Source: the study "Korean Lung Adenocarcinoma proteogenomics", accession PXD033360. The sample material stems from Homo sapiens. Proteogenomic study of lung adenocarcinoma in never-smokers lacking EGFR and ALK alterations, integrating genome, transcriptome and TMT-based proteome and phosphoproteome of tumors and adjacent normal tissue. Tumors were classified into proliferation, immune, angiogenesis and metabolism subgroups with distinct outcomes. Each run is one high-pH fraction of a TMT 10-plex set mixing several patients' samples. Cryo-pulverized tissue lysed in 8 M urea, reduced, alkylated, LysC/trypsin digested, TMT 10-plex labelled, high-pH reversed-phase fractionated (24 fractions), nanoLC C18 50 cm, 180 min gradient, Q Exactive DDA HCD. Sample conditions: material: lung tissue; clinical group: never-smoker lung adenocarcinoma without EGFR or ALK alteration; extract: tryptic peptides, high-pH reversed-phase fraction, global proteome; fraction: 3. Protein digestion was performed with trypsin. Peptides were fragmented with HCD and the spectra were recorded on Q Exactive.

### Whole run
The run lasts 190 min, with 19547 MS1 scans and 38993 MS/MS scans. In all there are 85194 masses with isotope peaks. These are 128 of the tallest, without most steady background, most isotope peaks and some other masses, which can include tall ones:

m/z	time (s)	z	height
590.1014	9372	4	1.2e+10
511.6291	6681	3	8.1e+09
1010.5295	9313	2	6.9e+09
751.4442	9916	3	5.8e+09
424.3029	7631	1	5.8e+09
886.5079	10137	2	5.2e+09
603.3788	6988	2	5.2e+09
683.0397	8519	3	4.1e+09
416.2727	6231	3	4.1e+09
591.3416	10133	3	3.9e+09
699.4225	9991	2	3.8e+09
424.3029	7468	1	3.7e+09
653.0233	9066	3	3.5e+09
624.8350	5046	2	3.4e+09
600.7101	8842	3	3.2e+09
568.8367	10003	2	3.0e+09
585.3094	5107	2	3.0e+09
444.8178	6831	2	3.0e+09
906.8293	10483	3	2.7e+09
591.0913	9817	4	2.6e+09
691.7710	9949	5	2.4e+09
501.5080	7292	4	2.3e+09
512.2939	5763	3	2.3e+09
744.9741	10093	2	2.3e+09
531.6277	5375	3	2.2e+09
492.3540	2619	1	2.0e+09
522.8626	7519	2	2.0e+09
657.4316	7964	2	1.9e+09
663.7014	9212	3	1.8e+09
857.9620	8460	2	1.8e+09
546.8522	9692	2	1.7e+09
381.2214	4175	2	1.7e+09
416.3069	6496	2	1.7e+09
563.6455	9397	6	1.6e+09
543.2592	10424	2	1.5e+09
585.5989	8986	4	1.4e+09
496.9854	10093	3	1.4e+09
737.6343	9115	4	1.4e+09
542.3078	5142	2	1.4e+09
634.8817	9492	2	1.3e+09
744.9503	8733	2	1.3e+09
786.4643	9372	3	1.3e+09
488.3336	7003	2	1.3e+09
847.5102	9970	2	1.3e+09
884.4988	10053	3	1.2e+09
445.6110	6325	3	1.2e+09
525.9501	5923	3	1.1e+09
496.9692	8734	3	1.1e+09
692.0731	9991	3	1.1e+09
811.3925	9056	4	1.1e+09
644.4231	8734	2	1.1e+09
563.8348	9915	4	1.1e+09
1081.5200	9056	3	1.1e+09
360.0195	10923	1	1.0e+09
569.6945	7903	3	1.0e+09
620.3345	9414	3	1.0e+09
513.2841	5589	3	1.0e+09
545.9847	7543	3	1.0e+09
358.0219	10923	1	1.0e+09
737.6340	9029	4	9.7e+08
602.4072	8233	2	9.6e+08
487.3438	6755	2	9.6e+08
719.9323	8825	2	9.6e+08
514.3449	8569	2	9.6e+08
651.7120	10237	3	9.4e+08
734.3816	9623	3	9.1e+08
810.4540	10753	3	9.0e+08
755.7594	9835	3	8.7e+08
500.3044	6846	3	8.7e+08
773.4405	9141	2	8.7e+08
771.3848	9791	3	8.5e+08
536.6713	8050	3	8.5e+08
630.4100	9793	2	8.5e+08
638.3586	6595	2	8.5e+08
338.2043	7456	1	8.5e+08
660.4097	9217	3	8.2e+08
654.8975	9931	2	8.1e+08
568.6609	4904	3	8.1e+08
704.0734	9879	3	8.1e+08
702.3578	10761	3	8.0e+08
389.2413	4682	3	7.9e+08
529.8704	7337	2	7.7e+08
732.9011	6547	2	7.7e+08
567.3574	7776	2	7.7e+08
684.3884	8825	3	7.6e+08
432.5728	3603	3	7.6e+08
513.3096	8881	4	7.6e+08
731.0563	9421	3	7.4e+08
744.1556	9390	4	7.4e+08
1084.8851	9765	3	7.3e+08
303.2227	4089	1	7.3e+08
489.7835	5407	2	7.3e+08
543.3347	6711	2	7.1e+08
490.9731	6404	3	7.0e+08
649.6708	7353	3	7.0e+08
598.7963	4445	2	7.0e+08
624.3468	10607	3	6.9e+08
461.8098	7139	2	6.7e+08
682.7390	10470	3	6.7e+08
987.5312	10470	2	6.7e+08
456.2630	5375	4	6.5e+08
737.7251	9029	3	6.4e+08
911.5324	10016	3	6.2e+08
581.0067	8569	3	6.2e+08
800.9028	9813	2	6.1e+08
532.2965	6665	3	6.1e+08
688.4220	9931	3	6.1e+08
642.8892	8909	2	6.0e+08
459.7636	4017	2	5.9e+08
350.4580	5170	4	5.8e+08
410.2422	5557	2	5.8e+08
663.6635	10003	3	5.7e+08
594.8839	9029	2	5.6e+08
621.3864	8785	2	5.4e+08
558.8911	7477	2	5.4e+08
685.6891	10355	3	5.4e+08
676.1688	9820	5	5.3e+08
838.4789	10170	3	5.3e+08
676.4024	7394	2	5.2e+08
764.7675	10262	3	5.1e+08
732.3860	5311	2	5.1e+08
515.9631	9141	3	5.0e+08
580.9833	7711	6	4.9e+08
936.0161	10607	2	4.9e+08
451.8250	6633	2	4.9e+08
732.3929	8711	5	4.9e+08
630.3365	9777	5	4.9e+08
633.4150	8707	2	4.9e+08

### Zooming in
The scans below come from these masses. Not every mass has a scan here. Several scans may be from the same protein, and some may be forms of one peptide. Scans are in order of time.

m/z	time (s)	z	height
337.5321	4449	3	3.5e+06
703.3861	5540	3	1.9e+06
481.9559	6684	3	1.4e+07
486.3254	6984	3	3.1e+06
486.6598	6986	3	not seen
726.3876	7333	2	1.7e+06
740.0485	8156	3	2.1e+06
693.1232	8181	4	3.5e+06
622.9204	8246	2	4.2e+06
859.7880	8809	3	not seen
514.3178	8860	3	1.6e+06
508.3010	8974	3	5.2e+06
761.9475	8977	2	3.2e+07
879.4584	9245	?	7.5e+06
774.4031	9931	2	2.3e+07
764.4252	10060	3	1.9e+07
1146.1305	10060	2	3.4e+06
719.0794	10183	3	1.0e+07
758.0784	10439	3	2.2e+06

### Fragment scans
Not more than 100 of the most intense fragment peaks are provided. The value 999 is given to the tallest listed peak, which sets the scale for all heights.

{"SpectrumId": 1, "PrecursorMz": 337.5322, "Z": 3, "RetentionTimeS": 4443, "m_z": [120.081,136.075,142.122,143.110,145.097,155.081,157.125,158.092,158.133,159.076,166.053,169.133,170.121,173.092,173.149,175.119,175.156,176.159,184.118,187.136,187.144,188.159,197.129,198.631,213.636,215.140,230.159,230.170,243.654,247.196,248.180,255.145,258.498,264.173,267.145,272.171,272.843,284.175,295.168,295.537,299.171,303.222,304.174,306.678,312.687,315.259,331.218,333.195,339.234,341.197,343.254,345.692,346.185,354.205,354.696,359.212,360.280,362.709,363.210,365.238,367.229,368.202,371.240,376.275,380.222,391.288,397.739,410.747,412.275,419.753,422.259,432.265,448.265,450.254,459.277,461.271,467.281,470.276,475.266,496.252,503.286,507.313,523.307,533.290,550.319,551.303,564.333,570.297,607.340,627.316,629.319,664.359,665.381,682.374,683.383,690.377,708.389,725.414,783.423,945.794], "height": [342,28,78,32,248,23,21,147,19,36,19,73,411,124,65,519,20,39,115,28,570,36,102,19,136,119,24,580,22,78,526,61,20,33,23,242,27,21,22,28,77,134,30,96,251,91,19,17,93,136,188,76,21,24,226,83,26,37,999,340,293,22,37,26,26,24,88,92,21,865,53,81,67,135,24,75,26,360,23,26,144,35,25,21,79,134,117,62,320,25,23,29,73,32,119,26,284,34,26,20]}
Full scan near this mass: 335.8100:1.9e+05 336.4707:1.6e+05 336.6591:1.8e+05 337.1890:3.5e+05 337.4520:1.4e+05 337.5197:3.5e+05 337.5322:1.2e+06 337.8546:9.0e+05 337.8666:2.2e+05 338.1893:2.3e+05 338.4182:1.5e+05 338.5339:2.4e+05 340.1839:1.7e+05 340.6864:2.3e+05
Identified fragments: nothing assigned
Sequences that fit: no peptide assigned

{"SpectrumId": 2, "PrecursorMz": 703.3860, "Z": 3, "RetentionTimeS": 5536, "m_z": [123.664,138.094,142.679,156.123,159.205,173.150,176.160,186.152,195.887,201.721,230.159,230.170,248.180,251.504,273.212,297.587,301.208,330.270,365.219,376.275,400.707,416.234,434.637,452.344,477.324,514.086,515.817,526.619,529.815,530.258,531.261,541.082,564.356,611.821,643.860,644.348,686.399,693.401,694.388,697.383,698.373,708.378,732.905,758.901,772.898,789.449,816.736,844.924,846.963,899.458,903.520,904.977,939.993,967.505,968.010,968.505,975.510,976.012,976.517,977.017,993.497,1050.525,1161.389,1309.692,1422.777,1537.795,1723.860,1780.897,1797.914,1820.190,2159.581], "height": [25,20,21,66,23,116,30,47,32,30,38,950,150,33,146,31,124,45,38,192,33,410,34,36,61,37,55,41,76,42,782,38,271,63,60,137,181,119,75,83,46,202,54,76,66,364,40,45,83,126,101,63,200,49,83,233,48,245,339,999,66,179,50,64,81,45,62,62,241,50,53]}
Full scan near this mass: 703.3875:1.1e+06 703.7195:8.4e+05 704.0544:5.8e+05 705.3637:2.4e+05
Identified fragments: 230.17: whole tag | 531.26: b3 | 416.23: b2 | 789.45: y11(2+) | 564.36: y3 | 708.38: b10(2+) | 376.28: y1 | 1050.53: y8 | 273.21: a1 | 644.35: b4 | 301.21: b1 | 693.40: y4 | 846.96: y12(2+) | 697.38: precursor-H2O(3+) | 529.82: b6(2+) | 993.50: y7 | 772.90: b11(2+) | 477.32: y2 | 643.86: b9(2+) | 732.91: y10(2+) | 230.16: y2-H2O(2+)
Sequences that fit:
1) [TMT6plex]-ADDLGK[TMT6plex]GGNEESTK[TMT6plex] (firm, 99%)

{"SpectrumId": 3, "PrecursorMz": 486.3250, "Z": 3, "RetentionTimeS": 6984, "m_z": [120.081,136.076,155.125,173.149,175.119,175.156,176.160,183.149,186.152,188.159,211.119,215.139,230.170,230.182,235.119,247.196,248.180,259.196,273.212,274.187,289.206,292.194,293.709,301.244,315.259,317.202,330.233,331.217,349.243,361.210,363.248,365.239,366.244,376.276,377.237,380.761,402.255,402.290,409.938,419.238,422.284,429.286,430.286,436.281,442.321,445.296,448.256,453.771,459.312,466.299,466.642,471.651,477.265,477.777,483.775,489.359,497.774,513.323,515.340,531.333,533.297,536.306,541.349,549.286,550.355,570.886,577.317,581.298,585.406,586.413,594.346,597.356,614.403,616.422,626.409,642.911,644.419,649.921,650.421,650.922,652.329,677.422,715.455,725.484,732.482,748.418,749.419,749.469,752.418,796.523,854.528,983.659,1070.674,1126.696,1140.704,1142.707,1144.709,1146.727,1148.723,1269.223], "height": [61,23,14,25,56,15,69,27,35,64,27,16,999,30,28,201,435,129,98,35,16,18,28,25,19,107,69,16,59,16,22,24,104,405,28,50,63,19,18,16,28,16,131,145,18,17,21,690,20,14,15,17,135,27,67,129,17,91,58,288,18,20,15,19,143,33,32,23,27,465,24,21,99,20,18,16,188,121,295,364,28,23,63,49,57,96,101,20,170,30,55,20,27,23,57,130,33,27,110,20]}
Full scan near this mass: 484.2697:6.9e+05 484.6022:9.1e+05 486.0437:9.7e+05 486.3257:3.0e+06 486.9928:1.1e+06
Identified fragments: 230.17: whole tag | 586.41: y3 | 376.28: y1 | 531.33: b3 | 644.42: b4 | 436.28: b6(2+) | 430.29: b2 | 489.36: y2 | 317.20: b1 | 513.32: b3-H2O | 715.46: b5 | 854.53: b6-NH3 | 725.48: y4-NH3 | 570.89: y8(2+) | 796.52: y5-NH3 | 293.71: y3(2+) | 363.25: y4-NH3(2+) | 616.42: a4 | 402.29: a2 | 626.41: b4-H2O | 289.21: a1 | 541.35: b8(2+)
Sequences that fit:
1) [TMT6plex]-SLTLARPLK[TMT6plex] (firm, 99%)

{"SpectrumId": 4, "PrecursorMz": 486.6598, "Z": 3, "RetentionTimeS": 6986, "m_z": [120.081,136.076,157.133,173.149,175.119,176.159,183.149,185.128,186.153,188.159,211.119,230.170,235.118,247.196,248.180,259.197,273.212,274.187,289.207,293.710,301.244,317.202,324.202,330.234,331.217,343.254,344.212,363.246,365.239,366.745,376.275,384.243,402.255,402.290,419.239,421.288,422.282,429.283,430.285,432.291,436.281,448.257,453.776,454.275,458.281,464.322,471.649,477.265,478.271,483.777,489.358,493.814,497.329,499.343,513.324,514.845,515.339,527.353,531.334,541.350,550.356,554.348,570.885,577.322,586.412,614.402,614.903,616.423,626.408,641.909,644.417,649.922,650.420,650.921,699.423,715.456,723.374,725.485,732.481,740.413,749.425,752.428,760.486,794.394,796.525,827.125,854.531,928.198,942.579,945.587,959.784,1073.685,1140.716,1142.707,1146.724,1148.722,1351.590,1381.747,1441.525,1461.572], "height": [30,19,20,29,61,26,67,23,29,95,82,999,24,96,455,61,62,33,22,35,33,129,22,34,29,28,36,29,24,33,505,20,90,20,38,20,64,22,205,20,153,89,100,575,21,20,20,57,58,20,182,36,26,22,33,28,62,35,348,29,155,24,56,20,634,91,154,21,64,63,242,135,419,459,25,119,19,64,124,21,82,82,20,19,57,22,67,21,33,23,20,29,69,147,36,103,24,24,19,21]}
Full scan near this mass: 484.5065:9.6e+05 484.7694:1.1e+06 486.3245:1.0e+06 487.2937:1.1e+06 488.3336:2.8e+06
Identified fragments: 230.17: whole tag | 586.41: y3 | 376.28: y1 | 531.33: b3 | 644.42: b4 | 430.29: b2 | 489.36: y2 | 436.28: b6(2+) | 317.20: b1 | 715.46: b5 | 854.53: b6-NH3 | 626.41: b4-H2O | 725.49: y4-NH3 | 796.53: y5-NH3 | 570.89: y8(2+) | 293.71: y3(2+) | 513.32: b3-H2O | 363.25: y4-NH3(2+) | 541.35: b8(2+) | 289.21: a1 | 616.42: a4 | 402.29: a2
Sequences that fit:
1) [TMT6plex]-SLTLARPLK[TMT6plex] at M+1 (firm, 99%)

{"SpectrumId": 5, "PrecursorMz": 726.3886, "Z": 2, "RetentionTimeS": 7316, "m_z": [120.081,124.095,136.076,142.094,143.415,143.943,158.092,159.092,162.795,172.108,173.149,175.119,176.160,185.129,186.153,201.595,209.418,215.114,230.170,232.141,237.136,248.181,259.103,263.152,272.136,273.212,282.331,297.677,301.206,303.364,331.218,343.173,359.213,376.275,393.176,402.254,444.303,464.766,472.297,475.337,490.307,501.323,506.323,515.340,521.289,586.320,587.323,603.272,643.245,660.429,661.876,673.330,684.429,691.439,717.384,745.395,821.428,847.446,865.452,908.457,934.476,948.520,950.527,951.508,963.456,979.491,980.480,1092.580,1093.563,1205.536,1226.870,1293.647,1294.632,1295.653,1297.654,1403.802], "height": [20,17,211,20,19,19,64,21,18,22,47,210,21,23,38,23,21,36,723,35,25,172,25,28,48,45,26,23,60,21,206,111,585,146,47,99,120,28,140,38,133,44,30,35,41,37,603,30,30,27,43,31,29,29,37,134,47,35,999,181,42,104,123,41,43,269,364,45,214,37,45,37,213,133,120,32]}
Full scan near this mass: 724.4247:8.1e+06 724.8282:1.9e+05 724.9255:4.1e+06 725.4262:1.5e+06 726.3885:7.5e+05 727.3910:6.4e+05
Identified fragments: 865.45: y9 | 230.17: whole tag | 587.32: b3 | 359.21: b1 | 980.48: y10 | 979.49: b7 | 1093.56: y11 | 136.08: Y immonium | 175.12: y1 | 331.22: a1 | 908.46: b6 | 472.30: b2 | 745.40: b5 | 444.30: a2 | 343.17: y4-NH3 | 158.09: y1-NH3 | 272.14: y3-NH3 | 393.18: GTYA internal | 1092.58: b8 | 963.46: y10-NH3 | 717.38: precursor-H2O(2+) | 215.11: y2-NH3 | 847.45: y9-H2O | 232.14: y2 | 185.13: AI internal
Sequences that fit:
1) [TMT6plex]-ELN[Deamidated]GTYAIAGGR (firm, 99%)

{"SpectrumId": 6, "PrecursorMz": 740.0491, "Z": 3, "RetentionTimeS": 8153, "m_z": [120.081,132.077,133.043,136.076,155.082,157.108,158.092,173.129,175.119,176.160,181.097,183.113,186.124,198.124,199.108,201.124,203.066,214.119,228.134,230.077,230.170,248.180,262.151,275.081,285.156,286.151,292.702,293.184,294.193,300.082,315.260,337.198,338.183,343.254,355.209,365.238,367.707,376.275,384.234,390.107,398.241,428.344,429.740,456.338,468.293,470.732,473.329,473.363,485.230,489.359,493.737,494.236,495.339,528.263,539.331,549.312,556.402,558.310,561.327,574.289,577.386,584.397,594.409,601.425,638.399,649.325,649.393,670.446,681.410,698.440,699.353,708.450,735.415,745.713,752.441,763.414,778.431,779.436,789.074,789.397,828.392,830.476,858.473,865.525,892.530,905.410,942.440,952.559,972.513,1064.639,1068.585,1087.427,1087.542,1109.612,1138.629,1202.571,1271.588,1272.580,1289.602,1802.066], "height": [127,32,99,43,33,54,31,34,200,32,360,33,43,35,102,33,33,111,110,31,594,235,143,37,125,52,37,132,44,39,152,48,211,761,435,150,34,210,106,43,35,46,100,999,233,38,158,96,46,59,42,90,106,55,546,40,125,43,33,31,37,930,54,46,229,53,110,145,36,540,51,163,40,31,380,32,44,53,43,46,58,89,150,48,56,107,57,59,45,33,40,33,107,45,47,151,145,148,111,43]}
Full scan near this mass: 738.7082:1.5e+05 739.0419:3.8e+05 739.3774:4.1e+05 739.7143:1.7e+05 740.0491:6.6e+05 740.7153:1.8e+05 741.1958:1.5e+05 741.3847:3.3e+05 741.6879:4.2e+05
Identified fragments: 456.34: b2 | 584.40: b3 | 343.25: b1 | 230.17: whole tag | 539.33: y5-CH4SO | 698.44: b4 | 355.21: y3-CH4SO | 752.44: y7-CH4SO | 468.29: y4-CH4SO | 638.40: y6-CH4SO | 175.12: y1 | 315.26: a1 | 1202.57: b8 | 858.47: b5 | 1272.58: b9-NH3 | 1271.59: b9-H2O | 670.45: a4 | 285.16: NVA internal | 556.40: a3 | 1289.60: b9 | 1087.54: b7 | 133.04: C(cam) immonium | 830.48: a5 | 952.56: y9-CH4SO | 157.11: y1-H2O | 865.53: y8-CH4SO | 428.34: a2 | 972.51: b6 | 390.11: C[Carbamidomethyl]ND internal | 681.41: b4-NH3 | 398.24: LNVA internal | 158.09: y1-NH3
Sequences that fit:
1) [TMT6plex]-LLQNC[Carbamidomethyl]NDDSLNVALPM[Oxidation]R (good, 90%)

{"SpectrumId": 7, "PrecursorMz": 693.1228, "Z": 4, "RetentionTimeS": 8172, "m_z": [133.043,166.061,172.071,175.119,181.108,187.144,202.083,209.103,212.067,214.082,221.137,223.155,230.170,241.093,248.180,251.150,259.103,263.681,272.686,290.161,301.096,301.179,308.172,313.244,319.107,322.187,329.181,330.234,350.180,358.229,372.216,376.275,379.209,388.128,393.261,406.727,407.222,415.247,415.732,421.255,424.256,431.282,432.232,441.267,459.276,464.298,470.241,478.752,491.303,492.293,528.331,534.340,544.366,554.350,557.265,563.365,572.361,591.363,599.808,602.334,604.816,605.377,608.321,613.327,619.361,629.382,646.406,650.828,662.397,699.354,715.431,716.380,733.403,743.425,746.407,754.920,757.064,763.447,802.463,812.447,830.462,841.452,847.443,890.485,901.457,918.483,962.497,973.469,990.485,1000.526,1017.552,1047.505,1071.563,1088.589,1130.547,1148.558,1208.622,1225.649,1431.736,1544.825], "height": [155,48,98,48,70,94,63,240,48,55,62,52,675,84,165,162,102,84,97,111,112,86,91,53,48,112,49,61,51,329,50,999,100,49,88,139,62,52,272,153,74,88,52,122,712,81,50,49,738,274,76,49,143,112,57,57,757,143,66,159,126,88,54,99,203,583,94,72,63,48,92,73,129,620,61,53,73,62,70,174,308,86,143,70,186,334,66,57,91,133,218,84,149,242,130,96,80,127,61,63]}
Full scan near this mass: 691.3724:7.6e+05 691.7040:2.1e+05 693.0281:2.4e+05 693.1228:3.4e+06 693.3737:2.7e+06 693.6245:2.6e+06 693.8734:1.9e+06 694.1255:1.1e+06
Identified fragments: 376.28: y1 | 572.36: b3 | 491.30: y2 | 459.28: b2 | 230.17: whole tag | 743.43: b5 | 629.38: b4 | 918.48: y6 | 358.23: b1 | 830.46: b6 | 1088.59: y8 | 209.10: HA internal | 1017.55: y7 | 619.36: y3 | 901.46: y6-NH3 | 812.45: b6-H2O | 251.15: IH internal | 602.33: y3-NH3 | 133.04: C(cam) immonium | 421.26: GLIH internal | 1071.56: y8-NH3 | 847.44: y5 | 544.37: a3 | 1000.53: y7-NH3 | 1130.55: b9-H2O | 733.40: y4 | 1225.65: y9 | 604.82: y9-NH3(2+) | 441.27: b2-H2O | 301.10: C[Carbamidomethyl]GT-H2O internal | 322.19: IHA internal | 554.35: b3-H2O | 259.10: GNS internal | 379.21: HAVA internal | 613.33: y9(2+) | 172.07: GN internal | 1148.56: b9 | 715.43: a5 | 990.49: b7 | 308.17: HAV internal | 431.28: a2 | 841.45: b14(2+) | 301.18: y3-H2O(2+) | 241.09: GNS-H2O internal | 1047.51: b8 | 1208.62: y9-NH3 | 716.38: y4-NH3 | 802.46: y13-H2O(2+) | 181.11: HA-CO internal | 962.50: a7 | 1544.83: b13 | 202.08: NS internal | 330.23: a1 | 1431.74: b12 | 746.41: y12-NH3(2+) | 973.47: b7-NH3 | 754.92: y12(2+) | 223.16: IH-CO internal | 329.18: GTIG internal | 319.11: C[Carbamidomethyl]GT internal
Sequences that fit:
1) [TMT6plex]-QTIGNSC[Carbamidomethyl]GTIGLIHAVANNQDK[TMT6plex] (firm, 99%)

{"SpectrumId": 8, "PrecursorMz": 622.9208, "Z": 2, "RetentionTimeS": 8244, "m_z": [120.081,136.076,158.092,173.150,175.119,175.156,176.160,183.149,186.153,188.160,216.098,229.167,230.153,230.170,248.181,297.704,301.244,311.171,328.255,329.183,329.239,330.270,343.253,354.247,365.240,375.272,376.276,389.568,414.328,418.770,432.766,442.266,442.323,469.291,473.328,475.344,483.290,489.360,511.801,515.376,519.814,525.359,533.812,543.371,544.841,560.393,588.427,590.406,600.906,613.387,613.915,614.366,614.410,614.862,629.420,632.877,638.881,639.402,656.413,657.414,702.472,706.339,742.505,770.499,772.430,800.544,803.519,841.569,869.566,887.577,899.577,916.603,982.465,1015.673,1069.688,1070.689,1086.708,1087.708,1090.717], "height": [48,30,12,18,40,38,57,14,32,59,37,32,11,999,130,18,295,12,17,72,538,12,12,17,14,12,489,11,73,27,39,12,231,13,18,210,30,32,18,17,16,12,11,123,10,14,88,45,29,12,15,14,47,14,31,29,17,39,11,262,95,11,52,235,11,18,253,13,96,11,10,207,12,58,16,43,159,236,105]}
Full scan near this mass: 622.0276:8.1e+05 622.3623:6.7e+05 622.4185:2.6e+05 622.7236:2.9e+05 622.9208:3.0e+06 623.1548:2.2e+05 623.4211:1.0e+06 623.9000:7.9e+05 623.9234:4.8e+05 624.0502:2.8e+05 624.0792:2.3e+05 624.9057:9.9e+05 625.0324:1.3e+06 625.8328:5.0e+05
Identified fragments: 230.17: whole tag | 329.24: b1 | 376.28: y1 | 301.24: a1 | 657.41: b4 | 803.52: y5 | 770.50: b5 | 442.32: b2 | 475.34: y2 | 916.60: y6 | 543.37: b3 | 869.57: b6 | 702.47: y4 | 588.43: y3 | 414.33: a2 | 329.18: ITN internal | 742.51: a5 | 614.41: precursor-NH3(2+) | 639.40: b4-H2O | 216.10: TN internal | 629.42: a4 | 515.38: a3 | 613.92: precursor-H2O(2+) | 841.57: a6 | 311.17: ITN-H2O internal | 525.36: b3-H2O | 442.27: ITNL internal | 899.58: y6-NH3
Sequences that fit:
1) [TMT6plex]-VITNLVK[TMT6plex] (firm, 99%)

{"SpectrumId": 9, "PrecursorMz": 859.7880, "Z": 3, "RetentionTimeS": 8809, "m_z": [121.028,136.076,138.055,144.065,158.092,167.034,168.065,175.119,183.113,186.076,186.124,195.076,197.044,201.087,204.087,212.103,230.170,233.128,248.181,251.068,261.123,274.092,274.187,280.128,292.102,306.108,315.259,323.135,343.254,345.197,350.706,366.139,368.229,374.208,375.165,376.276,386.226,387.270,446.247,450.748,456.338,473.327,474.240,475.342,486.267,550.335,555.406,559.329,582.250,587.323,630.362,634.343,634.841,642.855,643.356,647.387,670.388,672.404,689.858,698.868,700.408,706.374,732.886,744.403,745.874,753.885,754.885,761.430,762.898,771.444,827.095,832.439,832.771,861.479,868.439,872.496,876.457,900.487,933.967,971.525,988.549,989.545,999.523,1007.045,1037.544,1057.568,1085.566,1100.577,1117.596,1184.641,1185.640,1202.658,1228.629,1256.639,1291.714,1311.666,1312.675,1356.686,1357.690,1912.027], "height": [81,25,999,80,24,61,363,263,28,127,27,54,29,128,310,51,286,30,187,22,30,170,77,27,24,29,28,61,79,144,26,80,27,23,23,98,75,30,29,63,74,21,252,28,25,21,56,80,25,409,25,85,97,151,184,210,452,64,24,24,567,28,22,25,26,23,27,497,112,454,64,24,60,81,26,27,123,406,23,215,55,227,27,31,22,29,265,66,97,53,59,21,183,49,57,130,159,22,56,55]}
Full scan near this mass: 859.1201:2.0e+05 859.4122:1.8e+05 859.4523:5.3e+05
Identified fragments: 700.41: b4 | 761.43: y6 | 771.44: b5 | 587.32: b3 | 900.49: b6 | 230.17: whole tag | 1085.57: b8 | 175.12: y1 | 474.24: b2 | 989.55: y8 | 971.53: b7 | 647.39: y5 | 1228.63: y10-NH3 | 345.20: b1 | 201.09: AE internal | 876.46: y7 | 1117.60: y9 | 559.33: a3 | 274.19: y2 | 1100.58: y9-NH3 | 1185.64: b9+i | 1184.64: b9 | 212.10: NP internal | 261.12: PY internal | 387.27: y3 | 233.13: PY-CO internal | 446.25: a2 | 1057.57: a8 | 872.50: a6 | 744.40: y6-NH3 | 630.36: y5-NH3 | 486.27: y8-H2O(2+) | 136.08: Y immonium | 158.09: y1-NH3 | 375.17: NPY internal | 374.21: PYI internal | 550.34: y4
Sequences that fit:
1) [TMT6plex]-DELLAEANVM[Oxidation]QQLDNPYIVR at M+1 (good, 90%)

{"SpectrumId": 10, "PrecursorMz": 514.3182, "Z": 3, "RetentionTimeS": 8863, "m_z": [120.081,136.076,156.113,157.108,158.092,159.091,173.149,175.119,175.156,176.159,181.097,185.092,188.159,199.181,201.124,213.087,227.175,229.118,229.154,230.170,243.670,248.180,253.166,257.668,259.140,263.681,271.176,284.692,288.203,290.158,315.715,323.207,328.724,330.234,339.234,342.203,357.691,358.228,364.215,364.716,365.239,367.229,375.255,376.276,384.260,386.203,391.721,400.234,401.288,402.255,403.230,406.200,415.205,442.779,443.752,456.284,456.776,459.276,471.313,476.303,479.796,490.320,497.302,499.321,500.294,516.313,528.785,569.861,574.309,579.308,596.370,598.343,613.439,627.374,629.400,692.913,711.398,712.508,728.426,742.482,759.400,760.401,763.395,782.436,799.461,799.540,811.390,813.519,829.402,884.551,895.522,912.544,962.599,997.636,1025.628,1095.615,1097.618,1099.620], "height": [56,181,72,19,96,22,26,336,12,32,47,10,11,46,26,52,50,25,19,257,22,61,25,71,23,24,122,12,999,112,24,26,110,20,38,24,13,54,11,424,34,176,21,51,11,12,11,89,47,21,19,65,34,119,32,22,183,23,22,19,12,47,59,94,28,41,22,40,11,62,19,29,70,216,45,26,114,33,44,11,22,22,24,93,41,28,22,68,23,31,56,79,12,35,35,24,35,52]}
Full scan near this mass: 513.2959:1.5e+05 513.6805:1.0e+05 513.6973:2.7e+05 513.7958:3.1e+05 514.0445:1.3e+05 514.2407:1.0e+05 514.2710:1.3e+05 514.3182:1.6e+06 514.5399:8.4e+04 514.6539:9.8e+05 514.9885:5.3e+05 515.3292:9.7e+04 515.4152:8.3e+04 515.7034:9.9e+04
Identified fragments: 288.20: y2 | 364.72: b4(2+) | 175.12: y1 | 230.17: whole tag | 627.37: b9(2+) | 456.78: b6(2+) | 271.18: y2-NH3 | 711.40: b4-NH3 | 158.09: y1-NH3 | 782.44: b5-NH3 | 400.23: b5(2+) | 912.54: b6 | 257.67: b2(2+) | 813.52: y7 | 497.30: b2-NH3 | 895.52: b6-NH3 | 358.23: b1 | 227.18: LL internal | 199.18: LL-CO internal | 629.40: y5 | 728.43: b4 | 799.46: b5 | 516.31: y4 | 569.86: b8(2+) | 1025.63: b7 | 997.64: a7 | 884.55: a6 | 201.12: LD-CO internal | 229.12: LD internal | 342.20: LLD internal | 330.23: a1 | 403.23: y3 | 157.11: y1-H2O | 596.37: b3-NH3 | 386.20: y3-NH3 | 742.48: y6 | 391.72: b5-NH3(2+)
Sequences that fit:
1) [TMT6plex]-QRVDALLLDLR (firm, 99%)

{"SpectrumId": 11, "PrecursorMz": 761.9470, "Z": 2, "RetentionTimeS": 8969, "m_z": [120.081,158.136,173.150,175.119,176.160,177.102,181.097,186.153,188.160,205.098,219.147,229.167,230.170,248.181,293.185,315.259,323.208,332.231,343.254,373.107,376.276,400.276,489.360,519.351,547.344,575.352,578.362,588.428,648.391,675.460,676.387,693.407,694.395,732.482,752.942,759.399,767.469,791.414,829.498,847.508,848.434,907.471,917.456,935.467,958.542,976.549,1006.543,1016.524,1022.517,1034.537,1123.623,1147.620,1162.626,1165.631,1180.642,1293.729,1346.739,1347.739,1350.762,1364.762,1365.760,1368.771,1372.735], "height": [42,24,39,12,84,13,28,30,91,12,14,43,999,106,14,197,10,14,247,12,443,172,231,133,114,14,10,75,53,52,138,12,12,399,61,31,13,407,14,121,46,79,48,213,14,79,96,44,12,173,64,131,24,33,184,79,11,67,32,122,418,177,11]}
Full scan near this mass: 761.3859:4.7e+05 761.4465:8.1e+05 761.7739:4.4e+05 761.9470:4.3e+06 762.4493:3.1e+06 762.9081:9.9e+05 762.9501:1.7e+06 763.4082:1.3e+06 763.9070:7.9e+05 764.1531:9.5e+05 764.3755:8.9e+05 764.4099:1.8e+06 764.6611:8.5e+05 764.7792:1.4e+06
Identified fragments: 230.17: whole tag | 376.28: y1 | 791.41: b5 | 732.48: y5 | 343.25: b1 | 489.36: y2 | 935.47: b7 | 315.26: a1 | 1180.64: y9 | 1034.54: b8 | 400.28: b2 | 676.39: b4 | 519.35: a3 | 1147.62: b9 | 847.51: y6 | 547.34: b3 | 1006.54: a8 | 907.47: a7 | 976.55: y7 | 588.43: y3 | 1123.62: y8 | 752.94: precursor-H2O(2+) | 648.39: a4 | 675.46: y4 | 917.46: b7-H2O | 848.43: b6 | 1016.52: b8-H2O | 120.08: F immonium | 1162.63: y9-H2O | 829.50: y6-H2O | 958.54: y7-H2O | 177.10: GF-CO internal | 205.10: GF internal
Sequences that fit:
1) [TMT6plex]-LGFEDGSVLK[TMT6plex] (firm, 99%)

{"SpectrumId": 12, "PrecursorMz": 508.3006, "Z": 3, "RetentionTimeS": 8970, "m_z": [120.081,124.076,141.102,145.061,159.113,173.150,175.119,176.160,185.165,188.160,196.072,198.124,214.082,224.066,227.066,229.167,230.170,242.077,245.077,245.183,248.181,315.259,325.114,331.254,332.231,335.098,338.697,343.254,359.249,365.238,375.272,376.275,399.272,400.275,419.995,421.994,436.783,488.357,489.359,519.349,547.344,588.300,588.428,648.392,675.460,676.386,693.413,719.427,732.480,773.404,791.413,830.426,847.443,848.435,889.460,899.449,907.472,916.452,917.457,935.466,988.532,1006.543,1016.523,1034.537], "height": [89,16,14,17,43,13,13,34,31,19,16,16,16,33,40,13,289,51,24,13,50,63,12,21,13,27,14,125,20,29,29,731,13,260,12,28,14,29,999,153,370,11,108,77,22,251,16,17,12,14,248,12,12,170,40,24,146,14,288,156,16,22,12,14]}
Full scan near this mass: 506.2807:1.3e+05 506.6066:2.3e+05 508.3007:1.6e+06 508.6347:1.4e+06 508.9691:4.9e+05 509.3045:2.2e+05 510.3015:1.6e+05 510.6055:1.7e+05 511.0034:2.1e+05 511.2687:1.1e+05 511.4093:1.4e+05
The same neutral mass as scan 11, in a different charge state and at about the same time. Shared peaks include scan 11's b6, b7, b8, y1, y2, y3, y4 and y5.
Identified fragments: 489.36: y2 | 376.28: y1 | 547.34: b3 | 230.17: whole tag | 917.46: b7-H2O | 400.28: b2 | 676.39: b4 | 791.41: b5 | 848.44: b6 | 935.47: b7 | 519.35: a3 | 907.47: a7 | 343.25: b1 | 588.43: y3 | 120.08: F immonium | 648.39: a4 | 315.26: a1 | 227.07: ED-H2O internal | 245.08: ED internal | 675.46: y4 | 1006.54: a8 | 359.25: y1-NH3 | 145.06: GS internal | 773.40: b5-H2O | 1034.54: b8 | 245.18: y2(2+) | 830.43: b6-H2O | 732.48: y5 | 1016.52: b8-H2O
Sequences that fit:
1) [TMT6plex]-LGFEDGSVLK[TMT6plex] (firm, 99%)

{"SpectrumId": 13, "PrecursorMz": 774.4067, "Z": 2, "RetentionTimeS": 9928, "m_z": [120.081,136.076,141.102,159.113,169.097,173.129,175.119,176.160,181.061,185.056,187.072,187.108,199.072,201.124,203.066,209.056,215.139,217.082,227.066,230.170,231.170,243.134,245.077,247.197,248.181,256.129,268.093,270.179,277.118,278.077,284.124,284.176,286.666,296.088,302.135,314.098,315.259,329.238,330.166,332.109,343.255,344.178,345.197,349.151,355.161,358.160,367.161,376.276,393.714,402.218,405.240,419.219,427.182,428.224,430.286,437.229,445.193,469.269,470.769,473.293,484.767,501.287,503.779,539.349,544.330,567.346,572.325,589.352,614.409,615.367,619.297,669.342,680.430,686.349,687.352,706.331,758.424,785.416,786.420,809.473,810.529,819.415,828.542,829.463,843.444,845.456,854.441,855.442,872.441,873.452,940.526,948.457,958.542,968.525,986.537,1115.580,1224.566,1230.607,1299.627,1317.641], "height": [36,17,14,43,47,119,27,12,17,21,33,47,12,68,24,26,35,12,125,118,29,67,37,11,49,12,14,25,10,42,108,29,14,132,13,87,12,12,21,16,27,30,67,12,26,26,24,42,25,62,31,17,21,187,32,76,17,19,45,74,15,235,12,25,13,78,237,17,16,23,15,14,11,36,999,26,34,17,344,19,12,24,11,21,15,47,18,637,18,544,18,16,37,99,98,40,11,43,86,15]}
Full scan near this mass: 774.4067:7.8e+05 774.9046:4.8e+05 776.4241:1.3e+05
Identified fragments: 687.35: b5 | 855.44: b7-H2O | 873.45: b7 | 786.42: b6 | 572.33: b4 | 501.29: b3 | 227.07: ED-H2O internal | 173.13: SI-CO internal | 230.17: whole tag | 284.12: DVS-H2O internal | 968.53: b8-H2O | 986.54: b8 | 314.10: EDS-H2O internal | 1299.63: b11-H2O | 473.29: a3 | 201.12: SI internal | 345.20: b1 | 243.13: IE internal | 402.22: b2 | 169.10: VS-H2O internal | 845.46: a7 | 187.11: VS internal | 1230.61: b10 | 159.11: VS-CO internal | 1115.58: b9 | 245.08: ED internal | 958.54: a8 | 215.14: IE-CO internal | 758.42: a6 | 187.07: AD internal | 231.17: y2 | 358.16: IED internal | 203.07: DS internal | 330.17: SIE internal | 185.06: DS-H2O internal | 445.19: SIED internal | 332.11: EDS internal | 1317.64: b11 | 843.44: y8-H2O | 669.34: b5-H2O | 302.14: DVS internal | 544.33: a4 | 217.08: ED-CO internal
Sequences that fit:
1) [TMT6plex]-DGVADVSIEDSVI (firm, 99%)

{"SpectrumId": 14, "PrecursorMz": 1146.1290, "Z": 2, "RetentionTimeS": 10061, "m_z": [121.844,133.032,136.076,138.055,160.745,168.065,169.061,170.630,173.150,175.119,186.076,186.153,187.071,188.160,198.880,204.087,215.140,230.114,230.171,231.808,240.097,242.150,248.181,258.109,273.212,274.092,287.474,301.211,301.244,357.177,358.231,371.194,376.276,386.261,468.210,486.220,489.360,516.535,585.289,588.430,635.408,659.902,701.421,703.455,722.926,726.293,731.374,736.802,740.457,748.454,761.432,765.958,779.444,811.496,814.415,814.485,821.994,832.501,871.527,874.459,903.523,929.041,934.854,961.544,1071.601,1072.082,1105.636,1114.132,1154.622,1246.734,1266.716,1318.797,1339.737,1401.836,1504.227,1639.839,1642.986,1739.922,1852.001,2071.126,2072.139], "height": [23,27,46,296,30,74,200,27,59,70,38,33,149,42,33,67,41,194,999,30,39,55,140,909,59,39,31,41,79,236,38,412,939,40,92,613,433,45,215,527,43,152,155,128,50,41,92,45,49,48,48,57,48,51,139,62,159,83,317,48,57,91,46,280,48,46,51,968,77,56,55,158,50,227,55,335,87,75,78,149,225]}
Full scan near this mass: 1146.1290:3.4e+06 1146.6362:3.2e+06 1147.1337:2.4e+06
Identified fragments: 230.17: whole tag | 1114.13: precursor-CH4SO(2+) | 376.28: y1 | 258.11: b3 | 486.22: b5 | 588.43: y3 | 489.36: y2 | 371.19: b4 | 1639.84: b13-CH4SO | 871.53: y11-CH4SO(2+) | 961.54: y6 | 357.18: GALD internal | 1401.84: y8-CH4SO | 585.29: b6 | 169.06: b2-H2O | 230.11: a3 | 1318.80: y7 | 187.07: b2 | 703.46: y4 | 731.37: K[TMT6plex]EED internal | 468.21: b5-H2O | 1642.99: y10-CH4SO | 832.50: y5 | 1852.00: b15-CH4SO | 814.49: y5-H2O | 903.52: y11(2+) | 242.15: LQ internal | 240.10: b3-H2O
Sequences that fit:
1) [Acetyl]-SGALDVLQM[Oxidation]K[TMT6plex]EEDVLK[TMT6plex] (firm, 99%)

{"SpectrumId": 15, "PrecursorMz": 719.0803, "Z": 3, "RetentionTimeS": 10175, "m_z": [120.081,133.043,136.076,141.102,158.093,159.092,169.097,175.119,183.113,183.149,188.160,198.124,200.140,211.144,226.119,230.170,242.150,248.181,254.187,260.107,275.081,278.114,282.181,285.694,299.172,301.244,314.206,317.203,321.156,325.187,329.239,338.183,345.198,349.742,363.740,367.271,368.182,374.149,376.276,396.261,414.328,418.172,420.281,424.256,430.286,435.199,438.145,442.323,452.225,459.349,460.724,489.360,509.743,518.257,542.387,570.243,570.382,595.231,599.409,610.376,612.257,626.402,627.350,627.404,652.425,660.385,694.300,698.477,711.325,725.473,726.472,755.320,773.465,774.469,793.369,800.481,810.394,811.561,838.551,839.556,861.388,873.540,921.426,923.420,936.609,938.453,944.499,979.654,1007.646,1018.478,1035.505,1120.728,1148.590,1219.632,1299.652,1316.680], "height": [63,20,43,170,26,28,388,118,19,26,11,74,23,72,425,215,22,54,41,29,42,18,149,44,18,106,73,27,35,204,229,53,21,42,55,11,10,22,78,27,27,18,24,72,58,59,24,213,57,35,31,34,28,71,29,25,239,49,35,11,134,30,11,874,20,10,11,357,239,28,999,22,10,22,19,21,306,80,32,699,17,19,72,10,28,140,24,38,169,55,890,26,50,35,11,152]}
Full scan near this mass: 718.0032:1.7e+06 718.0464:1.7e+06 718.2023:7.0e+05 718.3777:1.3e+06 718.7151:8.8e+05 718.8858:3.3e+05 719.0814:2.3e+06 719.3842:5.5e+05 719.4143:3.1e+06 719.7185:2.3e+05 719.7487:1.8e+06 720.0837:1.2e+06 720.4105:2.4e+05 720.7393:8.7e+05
Identified fragments: 726.47: b5 | 1035.51: y8 | 627.40: b4 | 839.56: b6 | 226.12: PQ internal | 169.10: PA internal | 698.48: a5 | 810.39: y6 | 711.33: y5 | 570.38: b3 | 329.24: b1 | 230.17: whole tag | 442.32: b2 | 325.19: PQV internal | 141.10: PA-CO internal | 1007.65: b8 | 1316.68: y11 | 282.18: LPA internal | 938.45: y7 | 612.26: y4 | 175.12: y1 | 301.24: a1 | 811.56: a6 | 198.12: PQ-CO internal | 211.14: LP internal | 921.43: y7-NH3 | 424.26: PQVV internal | 518.26: y8(2+) | 435.20: y3-NH3 | 452.23: y3 | 1018.48: y8-NH3 | 338.18: y2 | 1148.59: y9 | 595.23: y4-NH3 | 136.08: Y immonium | 275.08: C[Carbamidomethyl]N internal | 979.65: a8 | 321.16: y2-NH3 | 1219.63: y10 | 599.41: a4 | 542.39: a3 | 260.11: VC[Carbamidomethyl] internal | 936.61: b7 | 509.74: y8-NH3(2+) | 414.33: a2 | 183.15: LP-CO internal | 158.09: y1-NH3 | 1120.73: b9 | 438.15: C[Carbamidomethyl]NY internal | 242.15: LQ internal | 374.15: VC[Carbamidomethyl]N internal | 133.04: C(cam) immonium | 793.37: y6-NH3 | 278.11: NY internal | 299.17: LQG internal | 1299.65: y11-NH3 | 694.30: y5-NH3 | 610.38: b4-NH3
Sequences that fit:
1) [TMT6plex]-VLQGVLPALPQVVC[Carbamidomethyl]NYR (firm, 99%)

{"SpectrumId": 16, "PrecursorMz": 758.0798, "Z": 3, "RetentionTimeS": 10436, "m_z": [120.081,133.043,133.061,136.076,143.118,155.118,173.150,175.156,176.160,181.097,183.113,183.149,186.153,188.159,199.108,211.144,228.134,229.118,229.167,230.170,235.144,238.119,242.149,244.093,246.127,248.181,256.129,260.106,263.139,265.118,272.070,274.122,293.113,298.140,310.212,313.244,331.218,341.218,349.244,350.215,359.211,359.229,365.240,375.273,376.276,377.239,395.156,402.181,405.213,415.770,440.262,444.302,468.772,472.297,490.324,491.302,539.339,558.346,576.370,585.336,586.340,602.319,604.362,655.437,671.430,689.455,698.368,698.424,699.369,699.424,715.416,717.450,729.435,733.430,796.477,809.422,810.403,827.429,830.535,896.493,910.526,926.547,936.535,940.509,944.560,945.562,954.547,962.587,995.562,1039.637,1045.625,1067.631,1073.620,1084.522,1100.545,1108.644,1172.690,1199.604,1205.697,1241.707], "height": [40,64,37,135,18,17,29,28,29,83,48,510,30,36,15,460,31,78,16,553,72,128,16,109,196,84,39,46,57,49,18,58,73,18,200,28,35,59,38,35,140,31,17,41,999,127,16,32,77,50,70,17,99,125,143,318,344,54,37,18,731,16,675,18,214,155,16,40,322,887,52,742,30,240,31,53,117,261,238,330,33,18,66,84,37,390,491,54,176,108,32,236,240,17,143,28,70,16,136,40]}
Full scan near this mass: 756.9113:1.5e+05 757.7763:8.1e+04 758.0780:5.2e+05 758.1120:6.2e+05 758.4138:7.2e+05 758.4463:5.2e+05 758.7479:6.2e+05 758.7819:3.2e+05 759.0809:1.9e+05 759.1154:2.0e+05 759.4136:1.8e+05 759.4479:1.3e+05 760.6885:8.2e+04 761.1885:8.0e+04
Identified fragments: 376.28: y1 | 717.45: b4 | 604.36: b3 | 230.17: whole tag | 945.56: b6 | 539.34: y2 | 699.37: y3 | 827.43: y4 | 1073.62: b7 | 830.54: b5 | 689.46: a4 | 490.32: b2 | 1100.55: y6 | 136.08: Y immonium | 377.24: b1 | 810.40: y4-NH3 | 940.51: y5 | 1172.69: b8 | 133.04: C(cam) immonium | 341.22: LNI internal | 809.42: y4-H2O | 120.08: F immonium | 349.24: a1 | 576.37: a3 | 1045.63: a7 | 402.18: C[Carbamidomethyl]IQ internal | 1199.60: y7
Sequences that fit:
1) [TMT6plex]-FLNILDQVC[Carbamidomethyl]IQC[Carbamidomethyl]YK[TMT6plex] (firm, 99%)

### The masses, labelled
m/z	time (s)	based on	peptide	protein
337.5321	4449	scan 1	unknown	-
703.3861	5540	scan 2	[TMT6plex]-ADDLGK[TMT6plex]GGNEESTK[TMT6plex]	SOD1
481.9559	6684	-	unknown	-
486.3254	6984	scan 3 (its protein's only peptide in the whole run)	[TMT6plex]-SLTLARPLK[TMT6plex]	DDX54 (rests on one peptide)
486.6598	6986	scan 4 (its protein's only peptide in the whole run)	[TMT6plex]-SLTLARPLK[TMT6plex] at M+1	DDX54 (rests on one peptide)
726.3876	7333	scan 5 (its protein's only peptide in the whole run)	[TMT6plex]-ELN[Deamidated]GTYAIAGGR	SYK (rests on one peptide)
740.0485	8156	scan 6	[TMT6plex]-LLQNC[Carbamidomethyl]NDDSLNVALPM[Oxidation]R	UBE3C
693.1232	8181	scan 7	[TMT6plex]-QTIGNSC[Carbamidomethyl]GTIGLIHAVANNQDK[TMT6plex]	UCHL1
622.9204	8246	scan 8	[TMT6plex]-VITNLVK[TMT6plex]	UBE3C
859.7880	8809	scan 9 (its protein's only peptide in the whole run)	[TMT6plex]-DELLAEANVM[Oxidation]QQLDNPYIVR at M+1	SYK (rests on one peptide)
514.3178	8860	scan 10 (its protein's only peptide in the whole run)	[TMT6plex]-QRVDALLLDLR	MED6 (rests on one peptide)
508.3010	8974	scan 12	[TMT6plex]-LGFEDGSVLK[TMT6plex]	UCHL1
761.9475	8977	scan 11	[TMT6plex]-LGFEDGSVLK[TMT6plex]	UCHL1
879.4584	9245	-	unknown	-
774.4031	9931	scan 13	[TMT6plex]-DGVADVSIEDSVI	SOD1
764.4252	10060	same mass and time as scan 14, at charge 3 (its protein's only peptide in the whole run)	[Acetyl]-SGALDVLQM[Oxidation]K[TMT6plex]EEDVLK[TMT6plex]	RPSA2 (or a close relative) (rests on one peptide)
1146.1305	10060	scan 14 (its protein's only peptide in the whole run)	[Acetyl]-SGALDVLQM[Oxidation]K[TMT6plex]EEDVLK[TMT6plex]	RPSA2 (or a close relative) (rests on one peptide)
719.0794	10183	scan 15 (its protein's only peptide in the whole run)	[TMT6plex]-VLQGVLPALPQVVC[Carbamidomethyl]NYR	CGB1 (or a close relative) (rests on one peptide)
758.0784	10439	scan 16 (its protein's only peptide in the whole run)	[TMT6plex]-FLNILDQVC[Carbamidomethyl]IQC[Carbamidomethyl]YK[TMT6plex]	TUT7 (rests on one peptide)

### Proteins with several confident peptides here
- Scans 2 and 13: 2 peptides of Superoxide dismutase [Cu-Zn] (SOD1, P00441). These scans cover residues 93-105 and 124-137 of its 154 residues.
- Scans 5 and 9: 2 peptides of Tyrosine-protein kinase SYK (SYK, P43405). These scans cover residues 69-80 and 415-434 of its 635 residues.
- Scans 6 and 8: 2 peptides of Ubiquitin-protein ligase E3C (UBE3C, Q15386). These scans cover residues 154-170 and 604-610 of its 1083 residues.
- Scans 7, 11 and 12: 2 peptides of Ubiquitin carboxyl-terminal hydrolase isozyme L1 (UCHL1, P09936). These scans cover residues 84-115 of its 223 residues.